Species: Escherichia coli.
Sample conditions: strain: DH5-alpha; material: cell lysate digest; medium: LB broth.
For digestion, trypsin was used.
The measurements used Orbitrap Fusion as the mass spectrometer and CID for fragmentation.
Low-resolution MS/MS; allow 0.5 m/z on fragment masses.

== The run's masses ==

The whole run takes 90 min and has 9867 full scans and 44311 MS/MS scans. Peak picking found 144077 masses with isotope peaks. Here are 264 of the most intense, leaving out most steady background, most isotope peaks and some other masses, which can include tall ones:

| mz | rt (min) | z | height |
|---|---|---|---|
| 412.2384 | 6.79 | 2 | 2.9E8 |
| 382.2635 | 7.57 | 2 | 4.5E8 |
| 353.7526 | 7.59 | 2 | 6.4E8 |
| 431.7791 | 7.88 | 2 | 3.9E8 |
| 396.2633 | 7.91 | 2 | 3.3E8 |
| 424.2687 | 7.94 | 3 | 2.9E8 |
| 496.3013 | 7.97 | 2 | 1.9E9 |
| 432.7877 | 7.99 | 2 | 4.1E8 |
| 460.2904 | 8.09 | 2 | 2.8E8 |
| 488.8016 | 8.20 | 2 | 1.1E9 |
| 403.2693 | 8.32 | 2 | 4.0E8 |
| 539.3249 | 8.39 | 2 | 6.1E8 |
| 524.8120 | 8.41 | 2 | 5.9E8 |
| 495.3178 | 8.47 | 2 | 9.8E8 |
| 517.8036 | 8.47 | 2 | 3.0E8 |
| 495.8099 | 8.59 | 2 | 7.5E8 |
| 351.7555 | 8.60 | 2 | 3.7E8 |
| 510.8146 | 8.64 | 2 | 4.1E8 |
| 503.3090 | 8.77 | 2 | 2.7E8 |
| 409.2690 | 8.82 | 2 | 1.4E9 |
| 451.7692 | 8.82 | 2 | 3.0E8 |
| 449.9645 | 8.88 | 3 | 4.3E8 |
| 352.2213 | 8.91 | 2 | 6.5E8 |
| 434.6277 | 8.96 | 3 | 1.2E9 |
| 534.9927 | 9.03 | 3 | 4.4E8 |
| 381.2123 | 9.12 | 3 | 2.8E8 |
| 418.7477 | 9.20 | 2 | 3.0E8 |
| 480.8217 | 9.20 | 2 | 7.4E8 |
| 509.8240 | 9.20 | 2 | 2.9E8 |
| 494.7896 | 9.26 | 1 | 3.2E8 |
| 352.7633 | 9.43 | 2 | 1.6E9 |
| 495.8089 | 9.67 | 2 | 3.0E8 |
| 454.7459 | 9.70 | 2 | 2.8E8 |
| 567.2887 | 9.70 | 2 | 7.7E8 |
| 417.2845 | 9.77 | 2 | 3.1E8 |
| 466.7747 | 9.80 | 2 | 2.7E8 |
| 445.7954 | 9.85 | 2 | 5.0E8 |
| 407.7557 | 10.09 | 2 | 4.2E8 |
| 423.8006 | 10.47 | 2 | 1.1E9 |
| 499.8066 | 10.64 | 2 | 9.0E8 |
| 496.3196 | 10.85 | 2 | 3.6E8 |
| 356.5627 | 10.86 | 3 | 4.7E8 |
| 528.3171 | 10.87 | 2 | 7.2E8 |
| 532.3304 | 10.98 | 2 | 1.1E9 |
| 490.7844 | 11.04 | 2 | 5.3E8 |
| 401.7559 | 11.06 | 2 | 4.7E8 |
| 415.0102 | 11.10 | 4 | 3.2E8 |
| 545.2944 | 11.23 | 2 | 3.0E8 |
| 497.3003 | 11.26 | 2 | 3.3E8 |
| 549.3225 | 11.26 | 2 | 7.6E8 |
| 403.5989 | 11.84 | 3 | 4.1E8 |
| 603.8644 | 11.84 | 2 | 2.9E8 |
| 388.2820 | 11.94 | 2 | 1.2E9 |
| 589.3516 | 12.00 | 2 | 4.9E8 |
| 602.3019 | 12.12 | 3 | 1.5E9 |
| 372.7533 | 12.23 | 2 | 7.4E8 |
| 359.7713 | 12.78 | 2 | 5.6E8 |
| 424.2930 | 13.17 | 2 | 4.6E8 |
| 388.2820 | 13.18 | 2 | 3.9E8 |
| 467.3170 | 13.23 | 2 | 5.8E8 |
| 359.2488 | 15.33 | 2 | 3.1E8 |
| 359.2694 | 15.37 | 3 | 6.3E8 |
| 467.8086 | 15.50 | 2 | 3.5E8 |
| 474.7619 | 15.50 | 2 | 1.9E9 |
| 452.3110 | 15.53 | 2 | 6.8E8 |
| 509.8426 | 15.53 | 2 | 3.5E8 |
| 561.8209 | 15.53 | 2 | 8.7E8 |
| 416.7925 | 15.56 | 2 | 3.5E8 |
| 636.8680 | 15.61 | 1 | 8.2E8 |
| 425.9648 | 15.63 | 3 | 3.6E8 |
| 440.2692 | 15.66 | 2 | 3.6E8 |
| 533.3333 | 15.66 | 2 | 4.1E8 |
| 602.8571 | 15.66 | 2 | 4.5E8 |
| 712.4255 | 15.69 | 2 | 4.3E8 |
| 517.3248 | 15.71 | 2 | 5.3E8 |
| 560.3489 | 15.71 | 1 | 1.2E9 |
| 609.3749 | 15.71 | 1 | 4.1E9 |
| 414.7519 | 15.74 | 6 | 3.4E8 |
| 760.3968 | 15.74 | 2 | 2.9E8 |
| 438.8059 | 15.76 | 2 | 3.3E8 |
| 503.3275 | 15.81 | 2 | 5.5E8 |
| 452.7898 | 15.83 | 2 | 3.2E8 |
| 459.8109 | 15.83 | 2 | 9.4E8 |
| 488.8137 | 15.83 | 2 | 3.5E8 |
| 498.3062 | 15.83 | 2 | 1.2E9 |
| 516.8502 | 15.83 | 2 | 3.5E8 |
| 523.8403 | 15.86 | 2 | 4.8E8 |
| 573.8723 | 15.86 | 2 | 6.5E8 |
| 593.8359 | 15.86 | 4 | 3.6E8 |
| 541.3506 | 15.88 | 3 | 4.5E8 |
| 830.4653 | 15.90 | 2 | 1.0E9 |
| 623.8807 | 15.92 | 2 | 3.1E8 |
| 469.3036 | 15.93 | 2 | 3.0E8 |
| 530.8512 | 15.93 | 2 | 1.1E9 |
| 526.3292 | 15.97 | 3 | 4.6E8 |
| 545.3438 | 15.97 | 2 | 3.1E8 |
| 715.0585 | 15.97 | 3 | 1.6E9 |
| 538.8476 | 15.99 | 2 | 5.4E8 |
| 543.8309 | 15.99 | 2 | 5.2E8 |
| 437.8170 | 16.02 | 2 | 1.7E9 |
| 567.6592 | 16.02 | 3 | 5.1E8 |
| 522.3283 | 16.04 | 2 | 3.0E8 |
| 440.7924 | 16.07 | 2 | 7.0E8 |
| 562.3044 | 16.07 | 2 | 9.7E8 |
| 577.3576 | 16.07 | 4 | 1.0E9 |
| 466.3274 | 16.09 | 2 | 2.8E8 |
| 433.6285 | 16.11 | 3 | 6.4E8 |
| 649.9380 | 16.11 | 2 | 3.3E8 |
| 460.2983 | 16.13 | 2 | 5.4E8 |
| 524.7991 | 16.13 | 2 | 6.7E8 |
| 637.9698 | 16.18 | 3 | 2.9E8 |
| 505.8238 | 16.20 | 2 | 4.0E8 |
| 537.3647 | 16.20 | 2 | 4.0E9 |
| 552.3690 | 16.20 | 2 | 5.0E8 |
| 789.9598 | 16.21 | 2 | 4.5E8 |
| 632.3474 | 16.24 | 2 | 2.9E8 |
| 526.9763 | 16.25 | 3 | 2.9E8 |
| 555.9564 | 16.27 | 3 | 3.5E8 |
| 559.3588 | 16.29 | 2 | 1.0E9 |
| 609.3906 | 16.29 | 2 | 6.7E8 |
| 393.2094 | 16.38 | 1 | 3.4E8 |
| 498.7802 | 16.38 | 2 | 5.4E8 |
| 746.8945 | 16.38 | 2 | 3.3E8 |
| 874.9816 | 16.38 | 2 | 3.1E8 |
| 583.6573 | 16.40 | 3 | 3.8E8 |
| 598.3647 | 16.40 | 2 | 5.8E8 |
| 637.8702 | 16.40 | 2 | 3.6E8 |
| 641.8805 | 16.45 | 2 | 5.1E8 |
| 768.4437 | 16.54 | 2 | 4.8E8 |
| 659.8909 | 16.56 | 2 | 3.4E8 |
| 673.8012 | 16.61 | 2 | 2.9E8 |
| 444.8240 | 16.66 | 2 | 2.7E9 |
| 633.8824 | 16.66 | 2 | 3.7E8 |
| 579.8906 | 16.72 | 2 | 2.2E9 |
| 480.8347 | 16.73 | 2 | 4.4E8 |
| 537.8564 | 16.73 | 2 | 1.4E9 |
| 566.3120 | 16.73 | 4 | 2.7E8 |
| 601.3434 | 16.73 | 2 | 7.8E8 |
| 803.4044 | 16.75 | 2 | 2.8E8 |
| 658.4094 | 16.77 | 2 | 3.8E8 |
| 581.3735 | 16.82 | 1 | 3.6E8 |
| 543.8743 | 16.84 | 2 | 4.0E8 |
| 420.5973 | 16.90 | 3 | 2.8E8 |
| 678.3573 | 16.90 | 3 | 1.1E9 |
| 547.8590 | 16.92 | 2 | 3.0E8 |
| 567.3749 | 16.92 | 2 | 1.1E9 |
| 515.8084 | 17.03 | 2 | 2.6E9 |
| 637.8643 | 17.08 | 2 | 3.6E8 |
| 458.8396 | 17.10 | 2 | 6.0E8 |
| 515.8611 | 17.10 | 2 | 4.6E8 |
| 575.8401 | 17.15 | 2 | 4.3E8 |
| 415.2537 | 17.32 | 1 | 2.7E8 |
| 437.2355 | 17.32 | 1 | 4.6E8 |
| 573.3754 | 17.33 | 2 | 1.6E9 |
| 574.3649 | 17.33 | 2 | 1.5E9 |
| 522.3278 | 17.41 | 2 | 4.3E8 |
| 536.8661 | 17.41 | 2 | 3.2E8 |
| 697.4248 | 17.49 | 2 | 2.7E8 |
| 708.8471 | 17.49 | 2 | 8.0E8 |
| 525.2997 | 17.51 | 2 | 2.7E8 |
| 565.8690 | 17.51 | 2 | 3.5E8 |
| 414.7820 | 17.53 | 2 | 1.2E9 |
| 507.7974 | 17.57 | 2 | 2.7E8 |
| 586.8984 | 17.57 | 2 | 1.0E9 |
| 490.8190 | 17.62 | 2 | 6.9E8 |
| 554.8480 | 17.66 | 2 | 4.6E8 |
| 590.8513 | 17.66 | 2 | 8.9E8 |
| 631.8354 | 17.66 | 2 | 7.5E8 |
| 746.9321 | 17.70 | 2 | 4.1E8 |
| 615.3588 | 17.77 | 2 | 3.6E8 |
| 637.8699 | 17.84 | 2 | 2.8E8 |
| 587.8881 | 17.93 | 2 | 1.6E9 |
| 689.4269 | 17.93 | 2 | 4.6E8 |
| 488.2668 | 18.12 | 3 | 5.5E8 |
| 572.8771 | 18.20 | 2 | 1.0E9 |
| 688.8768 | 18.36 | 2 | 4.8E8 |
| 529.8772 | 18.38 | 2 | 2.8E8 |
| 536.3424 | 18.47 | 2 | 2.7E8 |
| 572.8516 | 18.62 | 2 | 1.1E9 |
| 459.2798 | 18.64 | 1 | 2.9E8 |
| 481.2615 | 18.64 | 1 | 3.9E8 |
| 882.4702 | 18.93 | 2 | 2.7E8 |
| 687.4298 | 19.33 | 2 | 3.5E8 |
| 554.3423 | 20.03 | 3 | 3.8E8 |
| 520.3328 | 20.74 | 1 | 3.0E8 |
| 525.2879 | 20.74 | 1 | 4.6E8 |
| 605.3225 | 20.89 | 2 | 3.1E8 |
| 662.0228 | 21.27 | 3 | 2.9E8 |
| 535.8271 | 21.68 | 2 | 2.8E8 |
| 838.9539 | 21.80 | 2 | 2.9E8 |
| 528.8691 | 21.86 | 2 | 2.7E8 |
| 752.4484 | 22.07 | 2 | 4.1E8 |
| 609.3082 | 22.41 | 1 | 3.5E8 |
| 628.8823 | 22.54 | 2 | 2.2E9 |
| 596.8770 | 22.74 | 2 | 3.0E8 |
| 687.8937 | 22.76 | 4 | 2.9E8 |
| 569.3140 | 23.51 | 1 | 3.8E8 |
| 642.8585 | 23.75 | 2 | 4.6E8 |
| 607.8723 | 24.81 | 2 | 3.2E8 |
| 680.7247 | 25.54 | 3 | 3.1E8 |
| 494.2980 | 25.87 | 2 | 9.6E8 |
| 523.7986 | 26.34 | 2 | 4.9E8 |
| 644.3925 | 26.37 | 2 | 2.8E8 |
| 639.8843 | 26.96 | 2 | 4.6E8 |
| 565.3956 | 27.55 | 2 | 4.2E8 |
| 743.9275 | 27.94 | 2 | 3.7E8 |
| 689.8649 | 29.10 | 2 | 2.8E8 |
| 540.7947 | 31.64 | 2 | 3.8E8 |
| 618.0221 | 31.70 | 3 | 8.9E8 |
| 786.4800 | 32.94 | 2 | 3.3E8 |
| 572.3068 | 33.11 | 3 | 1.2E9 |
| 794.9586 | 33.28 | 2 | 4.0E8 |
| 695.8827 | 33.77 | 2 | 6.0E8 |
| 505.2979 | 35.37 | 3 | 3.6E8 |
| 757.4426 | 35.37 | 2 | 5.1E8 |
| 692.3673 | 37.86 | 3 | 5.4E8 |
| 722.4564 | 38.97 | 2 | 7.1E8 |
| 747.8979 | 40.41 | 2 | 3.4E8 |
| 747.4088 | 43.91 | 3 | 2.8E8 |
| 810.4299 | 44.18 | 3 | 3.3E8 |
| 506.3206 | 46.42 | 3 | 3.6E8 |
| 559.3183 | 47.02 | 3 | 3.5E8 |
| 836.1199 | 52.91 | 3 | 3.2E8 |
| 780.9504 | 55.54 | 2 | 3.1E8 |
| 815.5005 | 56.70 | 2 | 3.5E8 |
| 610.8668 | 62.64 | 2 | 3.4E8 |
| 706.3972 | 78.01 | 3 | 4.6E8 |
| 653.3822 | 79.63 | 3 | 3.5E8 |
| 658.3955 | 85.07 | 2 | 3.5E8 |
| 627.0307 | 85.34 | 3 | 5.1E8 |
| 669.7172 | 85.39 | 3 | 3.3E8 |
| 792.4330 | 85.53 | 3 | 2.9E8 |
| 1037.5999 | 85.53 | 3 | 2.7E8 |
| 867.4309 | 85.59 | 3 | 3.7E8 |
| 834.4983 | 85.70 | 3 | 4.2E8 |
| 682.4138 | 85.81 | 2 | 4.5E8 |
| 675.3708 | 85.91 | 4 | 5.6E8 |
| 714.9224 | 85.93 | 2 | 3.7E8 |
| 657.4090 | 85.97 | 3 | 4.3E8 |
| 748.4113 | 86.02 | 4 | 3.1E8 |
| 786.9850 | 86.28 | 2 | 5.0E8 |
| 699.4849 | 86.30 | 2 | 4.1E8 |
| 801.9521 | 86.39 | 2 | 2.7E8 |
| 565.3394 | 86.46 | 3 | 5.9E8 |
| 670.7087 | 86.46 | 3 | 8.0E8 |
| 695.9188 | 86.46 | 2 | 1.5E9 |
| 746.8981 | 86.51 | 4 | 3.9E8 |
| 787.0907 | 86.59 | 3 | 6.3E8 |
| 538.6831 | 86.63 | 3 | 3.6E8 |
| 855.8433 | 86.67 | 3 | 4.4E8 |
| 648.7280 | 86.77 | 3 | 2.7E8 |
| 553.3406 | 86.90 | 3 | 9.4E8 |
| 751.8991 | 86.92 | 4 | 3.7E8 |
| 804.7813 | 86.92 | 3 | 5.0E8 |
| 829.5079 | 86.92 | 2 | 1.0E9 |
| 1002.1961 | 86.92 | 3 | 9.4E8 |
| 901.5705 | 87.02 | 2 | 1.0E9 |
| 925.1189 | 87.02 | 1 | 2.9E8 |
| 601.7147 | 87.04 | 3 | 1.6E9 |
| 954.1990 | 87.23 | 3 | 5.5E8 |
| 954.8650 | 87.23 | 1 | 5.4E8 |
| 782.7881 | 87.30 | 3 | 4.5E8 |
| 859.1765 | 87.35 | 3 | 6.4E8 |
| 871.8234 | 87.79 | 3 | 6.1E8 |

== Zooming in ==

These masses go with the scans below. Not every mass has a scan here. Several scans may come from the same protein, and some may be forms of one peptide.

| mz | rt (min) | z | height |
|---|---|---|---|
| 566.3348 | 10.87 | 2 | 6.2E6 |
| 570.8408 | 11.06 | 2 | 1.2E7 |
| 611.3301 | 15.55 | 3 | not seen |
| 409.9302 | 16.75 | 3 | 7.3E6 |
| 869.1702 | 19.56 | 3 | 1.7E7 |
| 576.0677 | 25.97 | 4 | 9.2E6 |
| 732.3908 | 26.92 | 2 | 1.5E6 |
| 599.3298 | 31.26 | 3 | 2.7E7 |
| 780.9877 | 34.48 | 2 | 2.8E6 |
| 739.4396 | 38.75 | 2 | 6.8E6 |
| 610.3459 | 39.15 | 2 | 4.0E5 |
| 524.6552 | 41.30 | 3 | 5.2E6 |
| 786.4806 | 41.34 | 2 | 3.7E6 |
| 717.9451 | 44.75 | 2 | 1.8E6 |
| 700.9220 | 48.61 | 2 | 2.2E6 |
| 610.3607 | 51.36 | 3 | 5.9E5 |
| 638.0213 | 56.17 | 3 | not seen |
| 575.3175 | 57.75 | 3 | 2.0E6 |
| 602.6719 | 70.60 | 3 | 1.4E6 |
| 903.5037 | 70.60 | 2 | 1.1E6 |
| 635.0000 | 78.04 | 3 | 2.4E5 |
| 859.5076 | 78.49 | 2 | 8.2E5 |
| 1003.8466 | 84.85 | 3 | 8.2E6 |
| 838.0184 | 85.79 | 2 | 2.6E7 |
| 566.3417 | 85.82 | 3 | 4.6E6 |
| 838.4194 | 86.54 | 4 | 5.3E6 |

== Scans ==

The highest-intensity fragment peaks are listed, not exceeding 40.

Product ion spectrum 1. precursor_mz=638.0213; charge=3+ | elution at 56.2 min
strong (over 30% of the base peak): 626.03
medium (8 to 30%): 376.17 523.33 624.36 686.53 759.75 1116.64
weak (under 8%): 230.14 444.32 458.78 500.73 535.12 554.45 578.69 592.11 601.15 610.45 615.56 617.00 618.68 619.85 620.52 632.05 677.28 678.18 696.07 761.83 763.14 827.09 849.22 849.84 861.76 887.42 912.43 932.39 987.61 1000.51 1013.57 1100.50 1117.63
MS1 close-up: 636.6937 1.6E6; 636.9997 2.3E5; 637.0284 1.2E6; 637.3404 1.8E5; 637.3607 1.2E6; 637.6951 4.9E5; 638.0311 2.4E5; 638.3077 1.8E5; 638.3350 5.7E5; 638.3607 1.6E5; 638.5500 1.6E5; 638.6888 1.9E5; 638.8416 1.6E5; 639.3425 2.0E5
Assignments:
376.17 → y(1)
523.33 → y(2)
624.36 → y(3)
912.43 → y(6)
887.42 → b(6)
1000.51 → b(7)
500.73 → b(7)²⁺
686.53 → b(11)-H2O²⁺
759.75 → b(12)-H2O²⁺
Plausible peptides:
#1 (+229.16)-VDTDNILNSSTFK(+229.16) - 90%

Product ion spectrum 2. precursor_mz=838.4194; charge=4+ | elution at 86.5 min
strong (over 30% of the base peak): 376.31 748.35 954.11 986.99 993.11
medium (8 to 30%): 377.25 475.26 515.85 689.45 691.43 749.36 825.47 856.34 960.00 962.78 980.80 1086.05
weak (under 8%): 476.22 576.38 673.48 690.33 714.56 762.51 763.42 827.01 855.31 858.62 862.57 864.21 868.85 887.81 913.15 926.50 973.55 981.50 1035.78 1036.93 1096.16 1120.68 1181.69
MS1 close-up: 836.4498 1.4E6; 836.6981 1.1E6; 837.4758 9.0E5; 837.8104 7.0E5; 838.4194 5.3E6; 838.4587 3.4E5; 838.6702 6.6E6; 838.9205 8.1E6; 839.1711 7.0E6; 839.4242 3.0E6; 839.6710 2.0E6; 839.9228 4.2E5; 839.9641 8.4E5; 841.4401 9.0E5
Assignments:
376.31 → y(1)
475.26 → y(2)
576.38 → y(3)
691.43 → y(4)
762.51 → y(5)
1181.69 → y(8)
714.56 → y(10)²⁺
748.35 → b(4)
973.55 → b(6)
515.85 → b(7)²⁺
689.45 → b(10)²⁺
855.31 → b(13)²⁺
913.15 → b(14)²⁺
962.78 → b(15)²⁺
673.48 → y(4)-H2O
377.25 → y(1) iso1
749.36 → b(4) iso1
Plausible peptides:
#1 (+229.16)-YQLNPQGMDTSNMDVFVQQYADTVK(+229.16) - 90%

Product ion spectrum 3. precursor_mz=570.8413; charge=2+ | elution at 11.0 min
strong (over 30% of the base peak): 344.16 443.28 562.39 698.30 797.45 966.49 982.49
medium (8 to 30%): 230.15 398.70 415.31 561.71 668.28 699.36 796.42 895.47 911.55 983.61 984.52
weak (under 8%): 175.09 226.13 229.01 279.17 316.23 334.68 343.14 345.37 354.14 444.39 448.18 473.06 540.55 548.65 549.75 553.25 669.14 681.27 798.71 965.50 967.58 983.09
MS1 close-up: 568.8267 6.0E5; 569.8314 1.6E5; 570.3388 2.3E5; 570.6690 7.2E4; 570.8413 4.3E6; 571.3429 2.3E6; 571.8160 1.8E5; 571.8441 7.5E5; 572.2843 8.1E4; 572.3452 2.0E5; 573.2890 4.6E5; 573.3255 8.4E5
Assignments:
175.09 → y(1)
698.30 → y(6)
797.45 → y(7)
344.16 → b(1)
443.28 → b(2)
668.28 → b(4)
796.42 → b(5)
895.47 → b(6)
966.49 → b(7)
229.01 → y(2)-NH3
681.27 → y(6)-NH3
316.23 → a(1)
415.31 → a(2)
561.71 → parent-H2O²⁺
444.39 → b(2) iso1
669.14 → b(4) iso1
699.36 → y(6) iso1
967.58 → b(7) iso1
Plausible peptides:
#1 (+229.16)-NVPQQVAR - 99%

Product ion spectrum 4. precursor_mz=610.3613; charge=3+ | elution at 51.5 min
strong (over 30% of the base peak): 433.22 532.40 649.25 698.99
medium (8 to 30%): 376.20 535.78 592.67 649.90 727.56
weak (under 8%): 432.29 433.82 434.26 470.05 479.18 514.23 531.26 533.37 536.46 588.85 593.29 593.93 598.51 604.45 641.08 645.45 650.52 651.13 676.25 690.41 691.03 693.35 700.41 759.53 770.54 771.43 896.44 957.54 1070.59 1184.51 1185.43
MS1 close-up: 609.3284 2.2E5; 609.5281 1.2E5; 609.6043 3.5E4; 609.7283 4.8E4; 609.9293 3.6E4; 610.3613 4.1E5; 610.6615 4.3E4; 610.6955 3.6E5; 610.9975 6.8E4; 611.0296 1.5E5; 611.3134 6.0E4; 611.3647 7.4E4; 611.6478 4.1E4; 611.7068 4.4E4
Assignments:
376.20 → y(1)
433.22 → y(2)
532.40 → y(3)
645.45 → y(4)
759.53 → y(5)
693.35 → b(4)
957.54 → b(6)
479.18 → b(6)²⁺
1070.59 → b(7)
535.78 → b(7)²⁺
1184.51 → b(8)
592.67 → b(8)²⁺
649.25 → b(9)²⁺
698.99 → b(10)²⁺
727.56 → b(11)²⁺ or y(11)-H2O²⁺
533.37 → y(3) iso1
1185.43 → b(8) iso1
Plausible peptides:
#1 (+229.16)-QYATTYINIVGK(+229.16) - 99%

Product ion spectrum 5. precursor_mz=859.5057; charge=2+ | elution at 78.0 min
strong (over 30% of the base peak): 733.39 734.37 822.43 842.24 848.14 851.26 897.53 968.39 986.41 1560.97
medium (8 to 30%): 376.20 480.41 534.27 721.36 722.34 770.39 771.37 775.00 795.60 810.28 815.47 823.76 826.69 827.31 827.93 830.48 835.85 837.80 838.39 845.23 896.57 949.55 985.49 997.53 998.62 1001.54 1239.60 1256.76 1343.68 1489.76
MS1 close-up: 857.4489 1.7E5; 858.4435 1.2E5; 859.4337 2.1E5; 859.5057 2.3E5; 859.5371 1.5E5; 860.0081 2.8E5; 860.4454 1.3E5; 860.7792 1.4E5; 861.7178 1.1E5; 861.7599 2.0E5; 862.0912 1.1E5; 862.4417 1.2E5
Assignments:
376.20 → y(1)
733.39 → y(4)
896.57 → y(5)
997.53 → y(6)
480.41 → b(2)
721.36 → b(4)
822.43 → b(5)
985.49 → b(6)
851.26 → parent-NH3²⁺
Plausible peptides:
#1 (+229.16)-SYLQTYPFIK(+229.16) - 99%

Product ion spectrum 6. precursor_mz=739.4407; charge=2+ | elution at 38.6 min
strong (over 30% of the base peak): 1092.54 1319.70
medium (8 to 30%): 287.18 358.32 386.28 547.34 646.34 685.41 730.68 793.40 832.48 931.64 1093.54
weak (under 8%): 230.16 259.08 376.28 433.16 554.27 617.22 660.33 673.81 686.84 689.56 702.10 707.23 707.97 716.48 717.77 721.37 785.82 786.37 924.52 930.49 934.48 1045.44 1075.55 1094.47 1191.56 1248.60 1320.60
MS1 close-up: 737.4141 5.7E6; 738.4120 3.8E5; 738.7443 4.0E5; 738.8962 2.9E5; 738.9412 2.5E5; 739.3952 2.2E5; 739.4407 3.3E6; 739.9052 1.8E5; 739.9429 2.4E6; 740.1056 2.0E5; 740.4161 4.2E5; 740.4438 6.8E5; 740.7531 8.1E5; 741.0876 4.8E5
Assignments:
376.28 → y(1)
433.16 → y(2)
547.34 → y(3)
646.34 → y(4)
793.40 → y(5)
924.52 → y(6)
1092.54 → y(8)
1191.56 → y(9)
287.18 → b(1)
386.28 → b(2)
554.27 → b(4)
685.41 → b(5)
832.48 → b(6)
931.64 → b(7)
1045.44 → b(8)
1075.55 → y(8)-NH3
259.08 → a(1)
358.32 → a(2) or y(1)-H2O
730.68 → parent-H2O²⁺
1093.54 → y(8) iso1
Plausible peptides:
#1 (+229.16)-GVPAMFVNGK(+229.16) - 99%

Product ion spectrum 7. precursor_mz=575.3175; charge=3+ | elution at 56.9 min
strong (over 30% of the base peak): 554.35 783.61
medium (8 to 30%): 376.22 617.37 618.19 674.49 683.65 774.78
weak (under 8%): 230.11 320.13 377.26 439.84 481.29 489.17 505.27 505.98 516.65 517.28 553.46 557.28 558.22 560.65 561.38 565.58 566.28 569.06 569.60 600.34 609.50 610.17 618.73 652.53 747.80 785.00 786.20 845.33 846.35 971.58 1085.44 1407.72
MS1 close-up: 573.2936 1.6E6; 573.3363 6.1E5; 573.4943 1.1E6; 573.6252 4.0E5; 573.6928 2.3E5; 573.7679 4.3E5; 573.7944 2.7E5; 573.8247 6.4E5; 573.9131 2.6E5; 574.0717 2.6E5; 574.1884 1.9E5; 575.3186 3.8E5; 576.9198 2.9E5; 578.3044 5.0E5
Assignments: nothing assigned
Plausible peptides: no reliable match

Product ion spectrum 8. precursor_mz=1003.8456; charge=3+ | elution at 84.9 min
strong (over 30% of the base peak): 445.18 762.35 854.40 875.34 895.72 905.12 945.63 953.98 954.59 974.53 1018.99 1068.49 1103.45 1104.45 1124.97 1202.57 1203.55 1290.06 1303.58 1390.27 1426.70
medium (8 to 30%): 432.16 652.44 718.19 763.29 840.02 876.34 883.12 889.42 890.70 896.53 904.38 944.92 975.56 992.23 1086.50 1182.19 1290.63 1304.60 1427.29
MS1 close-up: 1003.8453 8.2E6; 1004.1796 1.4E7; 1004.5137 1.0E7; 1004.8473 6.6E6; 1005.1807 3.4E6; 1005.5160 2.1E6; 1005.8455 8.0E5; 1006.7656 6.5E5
Assignments:
432.16 → y(4)
762.35 → y(7)
875.34 → y(8)
974.53 → y(9)
1103.45 → y(10)
1303.58 → y(12)
889.42 → b(6)
445.18 → b(6)²⁺
718.19 → b(11)²⁺
953.98 → b(16)²⁺
1018.99 → b(17)²⁺
1068.49 → b(18)²⁺
1124.97 → b(19)²⁺
1290.06 → b(22)²⁺
1086.50 → y(10)-NH3
944.92 → b(16)-H2O²⁺
652.44 → b(10)²⁺ or y(12)²⁺
854.40 → b(14)²⁺ or y(16)²⁺
904.38 → y(17)²⁺ or b(15)²⁺
1202.57 → y(11) or b(9)
763.29 → y(7) iso1
876.34 → y(8) iso1
975.56 → y(9) iso1
1104.45 → y(10) iso1
1304.60 → y(12) iso1
Plausible peptides:
#1 (+229.16)-AYRPGDVLTTMSGQTVEVLNTDAEGR - 90%

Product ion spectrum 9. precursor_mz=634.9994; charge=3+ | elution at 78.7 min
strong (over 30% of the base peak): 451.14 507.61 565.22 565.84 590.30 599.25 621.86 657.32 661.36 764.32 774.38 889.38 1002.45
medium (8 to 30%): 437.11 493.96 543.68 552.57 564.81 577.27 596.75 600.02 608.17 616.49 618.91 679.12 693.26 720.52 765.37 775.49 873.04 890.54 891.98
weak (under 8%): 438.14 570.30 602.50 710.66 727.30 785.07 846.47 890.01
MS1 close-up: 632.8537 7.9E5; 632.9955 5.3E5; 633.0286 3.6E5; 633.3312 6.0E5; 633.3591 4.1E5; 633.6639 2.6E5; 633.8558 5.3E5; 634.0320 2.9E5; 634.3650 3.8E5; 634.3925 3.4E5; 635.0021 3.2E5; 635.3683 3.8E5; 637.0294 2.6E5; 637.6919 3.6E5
Assignments:
590.30 → y(5)
661.36 → y(6)
774.38 → y(7)
889.38 → y(8)
1002.45 → y(9)
570.30 → y(10)²⁺
693.26 → b(3)
764.32 → b(4)
451.14 → b(5)²⁺
565.22 → b(7)²⁺
621.86 → b(8)²⁺
657.32 → b(9)²⁺
596.75 → y(11)-H2O²⁺
727.30 → b(11)-H2O²⁺
765.37 → b(4) iso1
775.49 → y(7) iso1
Plausible peptides:
#1 (+229.16)-YNWAHLDIAGTAWR - 99%

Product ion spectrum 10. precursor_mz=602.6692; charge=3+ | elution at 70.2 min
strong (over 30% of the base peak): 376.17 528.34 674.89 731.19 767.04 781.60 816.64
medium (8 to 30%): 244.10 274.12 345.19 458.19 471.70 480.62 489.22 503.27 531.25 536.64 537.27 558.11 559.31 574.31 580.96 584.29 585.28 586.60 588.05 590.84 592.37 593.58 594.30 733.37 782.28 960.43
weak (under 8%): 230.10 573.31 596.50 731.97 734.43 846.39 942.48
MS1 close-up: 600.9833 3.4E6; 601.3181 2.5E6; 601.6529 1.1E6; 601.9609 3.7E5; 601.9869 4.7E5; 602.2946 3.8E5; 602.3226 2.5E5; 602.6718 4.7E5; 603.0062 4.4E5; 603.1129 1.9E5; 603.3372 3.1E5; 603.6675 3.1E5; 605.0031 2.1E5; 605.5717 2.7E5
Assignments:
274.12 → y(2)
345.19 → y(3)
458.19 → y(4)
230.10 → y(4)²⁺
733.37 → y(6)
846.39 → y(7)
573.31 → b(3)
960.43 → b(7)
480.62 → b(7)²⁺
537.27 → b(8)²⁺
674.89 → b(10)²⁺
731.19 → b(11)²⁺
767.04 → b(12)²⁺
816.64 → b(13)²⁺
942.48 → b(7)-H2O
471.70 → b(7)-H2O²⁺
528.34 → b(8)-H2O²⁺
592.37 → b(9)-H2O²⁺
734.43 → y(6) iso1
Plausible peptides:
#1 (+229.16)-LETGNESLQFIAVR - 90%

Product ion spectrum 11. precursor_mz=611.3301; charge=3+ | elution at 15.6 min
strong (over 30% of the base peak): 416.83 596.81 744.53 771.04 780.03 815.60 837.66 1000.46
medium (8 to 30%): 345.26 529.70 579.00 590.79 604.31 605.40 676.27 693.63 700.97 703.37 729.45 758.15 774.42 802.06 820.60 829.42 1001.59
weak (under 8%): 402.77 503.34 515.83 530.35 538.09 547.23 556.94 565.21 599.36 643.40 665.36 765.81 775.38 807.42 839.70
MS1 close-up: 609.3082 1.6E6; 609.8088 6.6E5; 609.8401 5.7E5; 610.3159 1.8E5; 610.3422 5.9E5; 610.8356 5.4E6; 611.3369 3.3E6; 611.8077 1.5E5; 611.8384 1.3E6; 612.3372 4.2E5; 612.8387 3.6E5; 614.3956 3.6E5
Assignments:
503.34 → y(5)
604.31 → y(6)
703.37 → y(7)
774.42 → y(8)
1000.46 → y(10)
579.00 → y(11)²⁺
643.40 → y(12)²⁺
744.53 → y(14)²⁺
345.26 → b(1)
547.23 → b(3)
676.27 → b(4)
416.83 → b(5)²⁺
529.70 → b(7)²⁺
565.21 → b(8)²⁺
665.36 → b(10)²⁺
700.97 → b(11)²⁺
729.45 → b(12)²⁺
780.03 → b(13)²⁺
829.42 → b(14)²⁺
771.04 → b(13)-H2O²⁺
820.60 → b(14)-H2O²⁺
605.40 → parent-H2O³⁺
775.38 → y(8) iso1
1001.59 → y(10) iso1
Plausible peptides:
#1 (+229.16)-DTTERPEAVTAGTVR - 99%

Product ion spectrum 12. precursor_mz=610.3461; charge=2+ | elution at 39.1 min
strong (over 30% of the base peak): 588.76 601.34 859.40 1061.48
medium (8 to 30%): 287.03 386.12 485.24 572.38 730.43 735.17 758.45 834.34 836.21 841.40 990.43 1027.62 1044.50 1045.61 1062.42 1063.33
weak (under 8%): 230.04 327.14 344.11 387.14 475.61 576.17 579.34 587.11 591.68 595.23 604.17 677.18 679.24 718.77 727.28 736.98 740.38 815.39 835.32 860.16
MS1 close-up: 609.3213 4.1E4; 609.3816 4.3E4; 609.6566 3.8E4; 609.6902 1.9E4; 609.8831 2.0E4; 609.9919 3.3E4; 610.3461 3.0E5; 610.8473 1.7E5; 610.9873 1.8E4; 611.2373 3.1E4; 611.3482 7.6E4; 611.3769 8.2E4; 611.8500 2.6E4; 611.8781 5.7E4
Assignments:
735.17 → y(5)
834.34 → y(6)
287.03 → b(1)
386.12 → b(2)
485.24 → b(3)
572.38 → b(4)
758.45 → b(5)
859.40 → b(6)
1045.61 → b(7)
344.11 → y(2)-NH3
740.38 → b(5)-H2O
841.40 → b(6)-H2O
1027.62 → b(7)-H2O
730.43 → a(5)
601.34 → parent-H2O²⁺
835.32 → y(6) iso1
Plausible peptides:
#1 (+229.16)-GVVSWTWR - 99%

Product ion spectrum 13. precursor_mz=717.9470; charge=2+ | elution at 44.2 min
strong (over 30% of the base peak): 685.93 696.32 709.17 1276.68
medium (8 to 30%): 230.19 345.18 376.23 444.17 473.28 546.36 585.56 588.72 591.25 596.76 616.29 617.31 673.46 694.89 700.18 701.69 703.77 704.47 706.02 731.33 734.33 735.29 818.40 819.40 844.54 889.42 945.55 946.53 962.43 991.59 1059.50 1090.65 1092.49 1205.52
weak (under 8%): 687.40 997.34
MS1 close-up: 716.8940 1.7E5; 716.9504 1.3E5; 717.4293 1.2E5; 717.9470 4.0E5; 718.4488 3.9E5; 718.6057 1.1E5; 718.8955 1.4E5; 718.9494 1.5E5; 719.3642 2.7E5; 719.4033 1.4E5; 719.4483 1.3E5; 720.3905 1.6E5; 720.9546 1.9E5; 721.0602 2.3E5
Assignments:
376.23 → y(1)
546.36 → y(3)
617.31 → y(4)
731.33 → y(5)
844.54 → y(6)
991.59 → y(7)
1090.65 → y(8)
345.18 → b(1)
444.17 → b(2)
591.25 → b(3)
704.47 → b(4)
818.40 → b(5)
889.42 → b(6)
1059.50 → b(8)
687.40 → b(4)-NH3
709.17 → parent-H2O²⁺
Plausible peptides:
#1 (+229.16)-DVFINAGIK(+229.16) - 99%

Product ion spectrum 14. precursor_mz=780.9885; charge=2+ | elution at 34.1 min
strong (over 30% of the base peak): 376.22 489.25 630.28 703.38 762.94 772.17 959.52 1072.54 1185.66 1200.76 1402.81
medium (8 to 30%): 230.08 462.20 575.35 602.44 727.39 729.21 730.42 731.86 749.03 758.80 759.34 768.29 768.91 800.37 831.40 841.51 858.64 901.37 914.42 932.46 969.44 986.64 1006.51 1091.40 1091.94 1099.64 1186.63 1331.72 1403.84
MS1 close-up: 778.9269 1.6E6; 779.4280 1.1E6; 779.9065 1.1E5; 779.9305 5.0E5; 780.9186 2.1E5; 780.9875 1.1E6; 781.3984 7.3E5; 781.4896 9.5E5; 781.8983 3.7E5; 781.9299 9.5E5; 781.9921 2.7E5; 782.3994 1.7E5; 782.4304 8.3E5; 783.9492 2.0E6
Assignments:
376.22 → y(1)
489.25 → y(2)
602.44 → y(3)
730.42 → y(4)
858.64 → y(5)
986.64 → y(6)
1099.64 → y(7)
1200.76 → y(8)
462.20 → b(2)
575.35 → b(3)
703.38 → b(4)
831.40 → b(5)
959.52 → b(6)
1072.54 → b(7)
1185.66 → b(8)
841.51 → y(5)-NH3
772.17 → parent-H2O²⁺
1186.63 → b(8) iso1
Plausible peptides:
#1 (+229.16)-MTLQQQIIK(+229.16) - 99%

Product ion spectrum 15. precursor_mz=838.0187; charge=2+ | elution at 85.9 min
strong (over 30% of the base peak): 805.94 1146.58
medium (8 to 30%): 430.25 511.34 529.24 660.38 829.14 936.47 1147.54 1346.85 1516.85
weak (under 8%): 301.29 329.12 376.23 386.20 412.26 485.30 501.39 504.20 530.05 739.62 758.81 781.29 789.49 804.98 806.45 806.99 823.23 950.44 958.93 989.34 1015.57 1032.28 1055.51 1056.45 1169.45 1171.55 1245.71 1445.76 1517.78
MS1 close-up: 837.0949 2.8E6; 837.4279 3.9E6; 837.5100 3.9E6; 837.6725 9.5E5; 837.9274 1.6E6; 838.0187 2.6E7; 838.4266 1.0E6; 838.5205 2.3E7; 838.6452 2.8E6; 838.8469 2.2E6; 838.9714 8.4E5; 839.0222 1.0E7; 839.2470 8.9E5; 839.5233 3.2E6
Assignments:
376.23 → y(1)
504.20 → y(2)
660.38 → y(4)
789.49 → y(5)
936.47 → y(6)
1146.58 → y(8)
1245.71 → y(9)
1346.85 → y(10)
329.12 → b(1)
430.25 → b(2)
529.24 → b(3)
739.62 → b(5)
1015.57 → b(7)
1171.55 → b(9)
386.20 → y(5)-H2O²⁺
412.26 → b(2)-H2O
511.34 → b(3)-H2O
301.29 → a(1)
501.39 → a(3)
829.14 → parent-H2O²⁺
530.05 → b(3) iso1
1147.54 → y(8) iso1
Plausible peptides:
#1 (+229.16)-VTVPLFEGVQK(+229.16) - 99%

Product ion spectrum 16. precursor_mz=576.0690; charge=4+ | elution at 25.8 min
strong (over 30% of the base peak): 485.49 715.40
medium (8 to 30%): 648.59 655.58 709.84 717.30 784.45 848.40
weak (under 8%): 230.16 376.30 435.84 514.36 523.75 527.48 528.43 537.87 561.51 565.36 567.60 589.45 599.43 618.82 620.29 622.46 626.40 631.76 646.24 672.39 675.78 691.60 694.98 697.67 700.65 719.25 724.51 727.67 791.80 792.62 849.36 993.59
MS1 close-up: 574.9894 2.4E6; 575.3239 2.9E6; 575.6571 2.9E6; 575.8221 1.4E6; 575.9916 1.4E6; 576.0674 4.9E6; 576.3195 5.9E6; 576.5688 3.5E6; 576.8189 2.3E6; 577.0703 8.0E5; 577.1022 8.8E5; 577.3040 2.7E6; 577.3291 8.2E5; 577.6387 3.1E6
Assignments: nothing assigned
Plausible peptides: none found

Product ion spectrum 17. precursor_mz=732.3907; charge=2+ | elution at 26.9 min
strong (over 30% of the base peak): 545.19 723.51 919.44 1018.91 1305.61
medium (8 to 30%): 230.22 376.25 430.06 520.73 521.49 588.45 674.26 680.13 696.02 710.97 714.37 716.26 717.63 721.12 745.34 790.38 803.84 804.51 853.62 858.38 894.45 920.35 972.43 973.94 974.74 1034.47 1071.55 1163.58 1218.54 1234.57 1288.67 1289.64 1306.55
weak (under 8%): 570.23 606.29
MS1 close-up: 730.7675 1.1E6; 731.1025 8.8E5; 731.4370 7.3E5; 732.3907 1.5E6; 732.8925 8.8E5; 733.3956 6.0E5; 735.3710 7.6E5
Assignments:
606.29 → y(5)
790.38 → y(7)
919.44 → y(8)
1034.47 → y(9)
1163.58 → y(10)
430.06 → b(2)
545.19 → b(3)
674.26 → b(4)
745.34 → b(5)
858.38 → b(6)
972.43 → b(7)
1071.55 → b(8)
1218.54 → b(9)
1289.64 → b(10)
723.51 → parent-H2O²⁺
920.35 → y(8) iso1
Plausible peptides:
#1 (+229.16)-AEDEAINVFAR - 99%

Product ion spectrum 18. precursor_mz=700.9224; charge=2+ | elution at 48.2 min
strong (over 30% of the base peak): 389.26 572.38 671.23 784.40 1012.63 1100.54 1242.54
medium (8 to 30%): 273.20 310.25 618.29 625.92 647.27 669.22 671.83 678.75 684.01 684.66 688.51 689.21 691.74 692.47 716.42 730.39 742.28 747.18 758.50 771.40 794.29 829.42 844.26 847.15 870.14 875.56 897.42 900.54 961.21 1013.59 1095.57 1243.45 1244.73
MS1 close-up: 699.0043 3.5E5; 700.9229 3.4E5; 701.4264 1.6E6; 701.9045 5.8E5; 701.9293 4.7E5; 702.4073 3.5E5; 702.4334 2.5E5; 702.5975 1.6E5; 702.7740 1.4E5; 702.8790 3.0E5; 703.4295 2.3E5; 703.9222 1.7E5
Assignments:
389.26 → y(3)
730.39 → y(6)
829.42 → y(7)
900.54 → y(8)
1100.54 → y(10)
572.38 → b(4)
671.23 → b(5)
784.40 → b(6)
897.42 → b(7)
1012.63 → b(8)
1095.57 → b(9)-H2O
273.20 → a(1)
691.74 → parent-H2O²⁺
1013.59 → b(8) iso1
Plausible peptides:
#1 (+229.16)-AAEAVIIDTIR - 99%

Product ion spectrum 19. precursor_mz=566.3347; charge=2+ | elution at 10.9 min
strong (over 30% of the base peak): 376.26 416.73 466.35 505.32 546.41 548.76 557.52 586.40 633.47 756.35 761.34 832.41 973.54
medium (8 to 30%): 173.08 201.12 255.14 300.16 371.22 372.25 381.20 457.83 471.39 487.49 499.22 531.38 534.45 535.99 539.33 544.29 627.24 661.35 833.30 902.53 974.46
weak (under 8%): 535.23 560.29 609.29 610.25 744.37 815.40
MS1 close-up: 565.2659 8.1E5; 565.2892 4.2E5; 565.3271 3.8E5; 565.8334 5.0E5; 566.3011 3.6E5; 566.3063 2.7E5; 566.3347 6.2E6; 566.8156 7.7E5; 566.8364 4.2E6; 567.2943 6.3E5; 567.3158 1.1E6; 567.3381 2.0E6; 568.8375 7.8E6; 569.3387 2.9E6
Assignments:
376.26 → y(1)
505.32 → y(2)
633.47 → y(3)
761.34 → y(4)
381.20 → y(4)²⁺
832.41 → y(5)
416.73 → y(5)²⁺
466.35 → y(6)²⁺
201.12 → b(2)
300.16 → b(3)
371.22 → b(4)
499.22 → b(5)
627.24 → b(6)
756.35 → b(7)
744.37 → y(4)-NH3
815.40 → y(5)-NH3
609.29 → b(6)-H2O
610.25 → b(6)-NH3
173.08 → a(2)
557.52 → parent-H2O²⁺
833.30 → y(5) iso1
Plausible peptides:
#1 SLVAQQEK(+229.16) - 99%

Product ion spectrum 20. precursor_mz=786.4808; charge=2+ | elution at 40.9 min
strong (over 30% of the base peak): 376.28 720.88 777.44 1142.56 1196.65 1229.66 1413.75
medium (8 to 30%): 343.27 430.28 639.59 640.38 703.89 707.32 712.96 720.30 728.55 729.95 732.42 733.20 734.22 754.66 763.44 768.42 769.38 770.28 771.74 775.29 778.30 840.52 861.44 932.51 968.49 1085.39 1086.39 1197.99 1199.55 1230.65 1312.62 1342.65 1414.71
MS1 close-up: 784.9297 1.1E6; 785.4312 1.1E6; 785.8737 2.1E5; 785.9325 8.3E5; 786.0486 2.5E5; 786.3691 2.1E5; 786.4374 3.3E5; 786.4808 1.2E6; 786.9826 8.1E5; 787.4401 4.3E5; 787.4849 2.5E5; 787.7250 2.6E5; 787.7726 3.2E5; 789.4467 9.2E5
Assignments:
376.28 → y(1)
732.42 → y(4)
861.44 → y(5)
932.51 → y(6)
1142.56 → y(8)
1229.66 → y(9)
343.27 → b(1)
430.28 → b(2)
640.38 → b(4)
840.52 → b(6)
968.49 → b(7)
1196.65 → b(9)
777.44 → parent-H2O²⁺
1230.65 → y(9) iso1
Plausible peptides:
#1 (+229.16)-LSPIAEQLDK(+229.16) - 99%

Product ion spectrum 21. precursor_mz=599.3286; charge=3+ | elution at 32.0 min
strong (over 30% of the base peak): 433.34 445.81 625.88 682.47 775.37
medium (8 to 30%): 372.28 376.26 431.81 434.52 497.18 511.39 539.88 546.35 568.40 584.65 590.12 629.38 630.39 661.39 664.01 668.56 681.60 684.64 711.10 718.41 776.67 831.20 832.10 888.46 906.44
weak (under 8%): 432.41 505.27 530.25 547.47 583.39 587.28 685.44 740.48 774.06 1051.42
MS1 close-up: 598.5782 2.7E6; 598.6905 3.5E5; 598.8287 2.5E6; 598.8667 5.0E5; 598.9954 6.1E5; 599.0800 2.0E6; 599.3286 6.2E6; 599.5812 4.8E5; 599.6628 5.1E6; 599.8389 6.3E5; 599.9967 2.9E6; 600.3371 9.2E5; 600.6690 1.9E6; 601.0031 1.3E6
Assignments:
376.26 → y(1)
433.34 → y(2)
546.35 → y(3)
661.39 → y(4)
718.41 → y(5)
775.37 → y(6)
906.44 → y(7)
584.65 → y(9)²⁺
530.25 → b(2)
629.38 → b(3)
372.28 → b(4)²⁺
445.81 → b(5)²⁺
511.39 → b(6)²⁺
539.88 → b(7)²⁺
568.40 → b(8)²⁺
625.88 → b(9)²⁺
682.47 → b(10)²⁺
711.10 → b(11)²⁺
888.46 → y(7)-H2O
434.52 → y(2) iso1
547.47 → y(3) iso1
Plausible peptides:
#1 (+229.16)-YHVNFMGGDLGK(+229.16) - 99%

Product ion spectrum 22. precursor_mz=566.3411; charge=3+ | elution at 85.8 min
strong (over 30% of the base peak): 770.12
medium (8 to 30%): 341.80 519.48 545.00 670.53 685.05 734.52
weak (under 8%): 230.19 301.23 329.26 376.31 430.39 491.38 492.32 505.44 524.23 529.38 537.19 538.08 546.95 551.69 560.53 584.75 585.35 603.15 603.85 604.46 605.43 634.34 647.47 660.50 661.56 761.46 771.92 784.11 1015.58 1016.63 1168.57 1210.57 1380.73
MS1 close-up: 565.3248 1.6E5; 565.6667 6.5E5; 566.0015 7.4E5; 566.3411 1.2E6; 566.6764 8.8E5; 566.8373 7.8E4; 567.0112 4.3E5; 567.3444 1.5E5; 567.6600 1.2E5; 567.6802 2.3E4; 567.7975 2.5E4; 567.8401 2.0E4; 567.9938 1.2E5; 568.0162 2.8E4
Assignments:
376.31 → y(1)
660.50 → y(4)
1168.57 → y(8)
584.75 → y(8)²⁺
685.05 → y(10)²⁺
329.26 → b(1)
430.39 → b(2)
529.38 → b(3)
519.48 → b(7)²⁺
560.53 → parent-H2O³⁺
Plausible peptides:
#1 (+229.16)-VTVPLFEGVQK(+229.16) + a sodium ion in place of a proton (+21.982 Da) (site open) - 40%

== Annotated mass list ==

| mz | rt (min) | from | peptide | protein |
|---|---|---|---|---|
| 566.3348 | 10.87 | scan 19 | SLVAQQEK(+229.16) | dsbA |
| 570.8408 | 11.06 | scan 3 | (+229.16)-NVPQQVAR | nadE |
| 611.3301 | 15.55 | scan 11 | (+229.16)-DTTERPEAVTAGTVR | wecB |
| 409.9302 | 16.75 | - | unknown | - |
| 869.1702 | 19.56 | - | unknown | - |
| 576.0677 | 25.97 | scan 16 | unknown | - |
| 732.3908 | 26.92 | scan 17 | (+229.16)-AEDEAINVFAR | yhgF |
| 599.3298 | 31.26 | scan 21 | (+229.16)-YHVNFMGGDLGK(+229.16) | dsbA |
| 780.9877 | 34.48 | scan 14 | (+229.16)-MTLQQQIIK(+229.16) | nadE |
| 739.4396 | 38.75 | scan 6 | (+229.16)-GVPAMFVNGK(+229.16) | dsbA |
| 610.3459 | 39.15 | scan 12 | (+229.16)-GVVSWTWR | yhgF |
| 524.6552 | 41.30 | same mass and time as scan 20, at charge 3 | (+229.16)-LSPIAEQLDK(+229.16) | pepA |
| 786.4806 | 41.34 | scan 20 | (+229.16)-LSPIAEQLDK(+229.16) | pepA |
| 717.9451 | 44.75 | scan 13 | (+229.16)-DVFINAGIK(+229.16) | dsbA |
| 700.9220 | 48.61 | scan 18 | (+229.16)-AAEAVIIDTIR | suhB |
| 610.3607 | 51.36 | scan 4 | (+229.16)-QYATTYINIVGK(+229.16) | suhB |
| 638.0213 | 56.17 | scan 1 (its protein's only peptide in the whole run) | (+229.16)-VDTDNILNSSTFK(+229.16) | dcuA (rests on one peptide) |
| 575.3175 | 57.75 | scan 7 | unknown | - |
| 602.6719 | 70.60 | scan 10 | (+229.16)-LETGNESLQFIAVR | nadE |
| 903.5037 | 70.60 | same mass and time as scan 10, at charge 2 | (+229.16)-LETGNESLQFIAVR | nadE |
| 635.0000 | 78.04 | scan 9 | (+229.16)-YNWAHLDIAGTAWR | pepA |
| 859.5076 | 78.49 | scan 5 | (+229.16)-SYLQTYPFIK(+229.16) | nadE |
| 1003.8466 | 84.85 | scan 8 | (+229.16)-AYRPGDVLTTMSGQTVEVLNTDAEGR | pepA |
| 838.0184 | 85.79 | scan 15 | (+229.16)-VTVPLFEGVQK(+229.16) | dsbA |
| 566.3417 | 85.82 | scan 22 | (+229.16)-VTVPLFEGVQK(+229.16) and a sodium ion in place of a proton (+21.982 Da), position not fixed by the fragments (only a guess) | dsbA, if the peptide is right |
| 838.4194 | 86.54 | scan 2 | (+229.16)-YQLNPQGMDTSNMDVFVQQYADTVK(+229.16) | dsbA |

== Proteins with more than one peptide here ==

- Scans 2, 6, 13, 15, 19 and 21: 6 peptides of Thiol:disulfide interchange protein DsbA (dsbA, P0AEG5). These scans cover residues 78-89, 107-117, 129-137, 152-159 and 168-202 of its 208 residues. Scan 22 may belong here too.
- Scans 3, 5, 10 and 14: 4 peptides of NH(3)-dependent NAD(+) synthetase (nadE, P18843). These scans cover residues 1-9, 32-41, 69-82 and 242-249 of its 275 residues.
- Scans 4 and 18: 2 peptides of Nus factor SuhB (suhB, P0ADG6). These scans cover residues 46-56 and 163-174 of its 267 residues.
- Scans 8, 9 and 20: 3 peptides of Cytosol aminopeptidase (pepA, P68768). These scans cover residues 28-37, 331-356 and 461-474 of its 503 residues.
- Scans 12 and 17: 2 peptides of Protein YhgF (yhgF, P46837). These scans cover residues 277-284 and 303-313 of its 773 residues.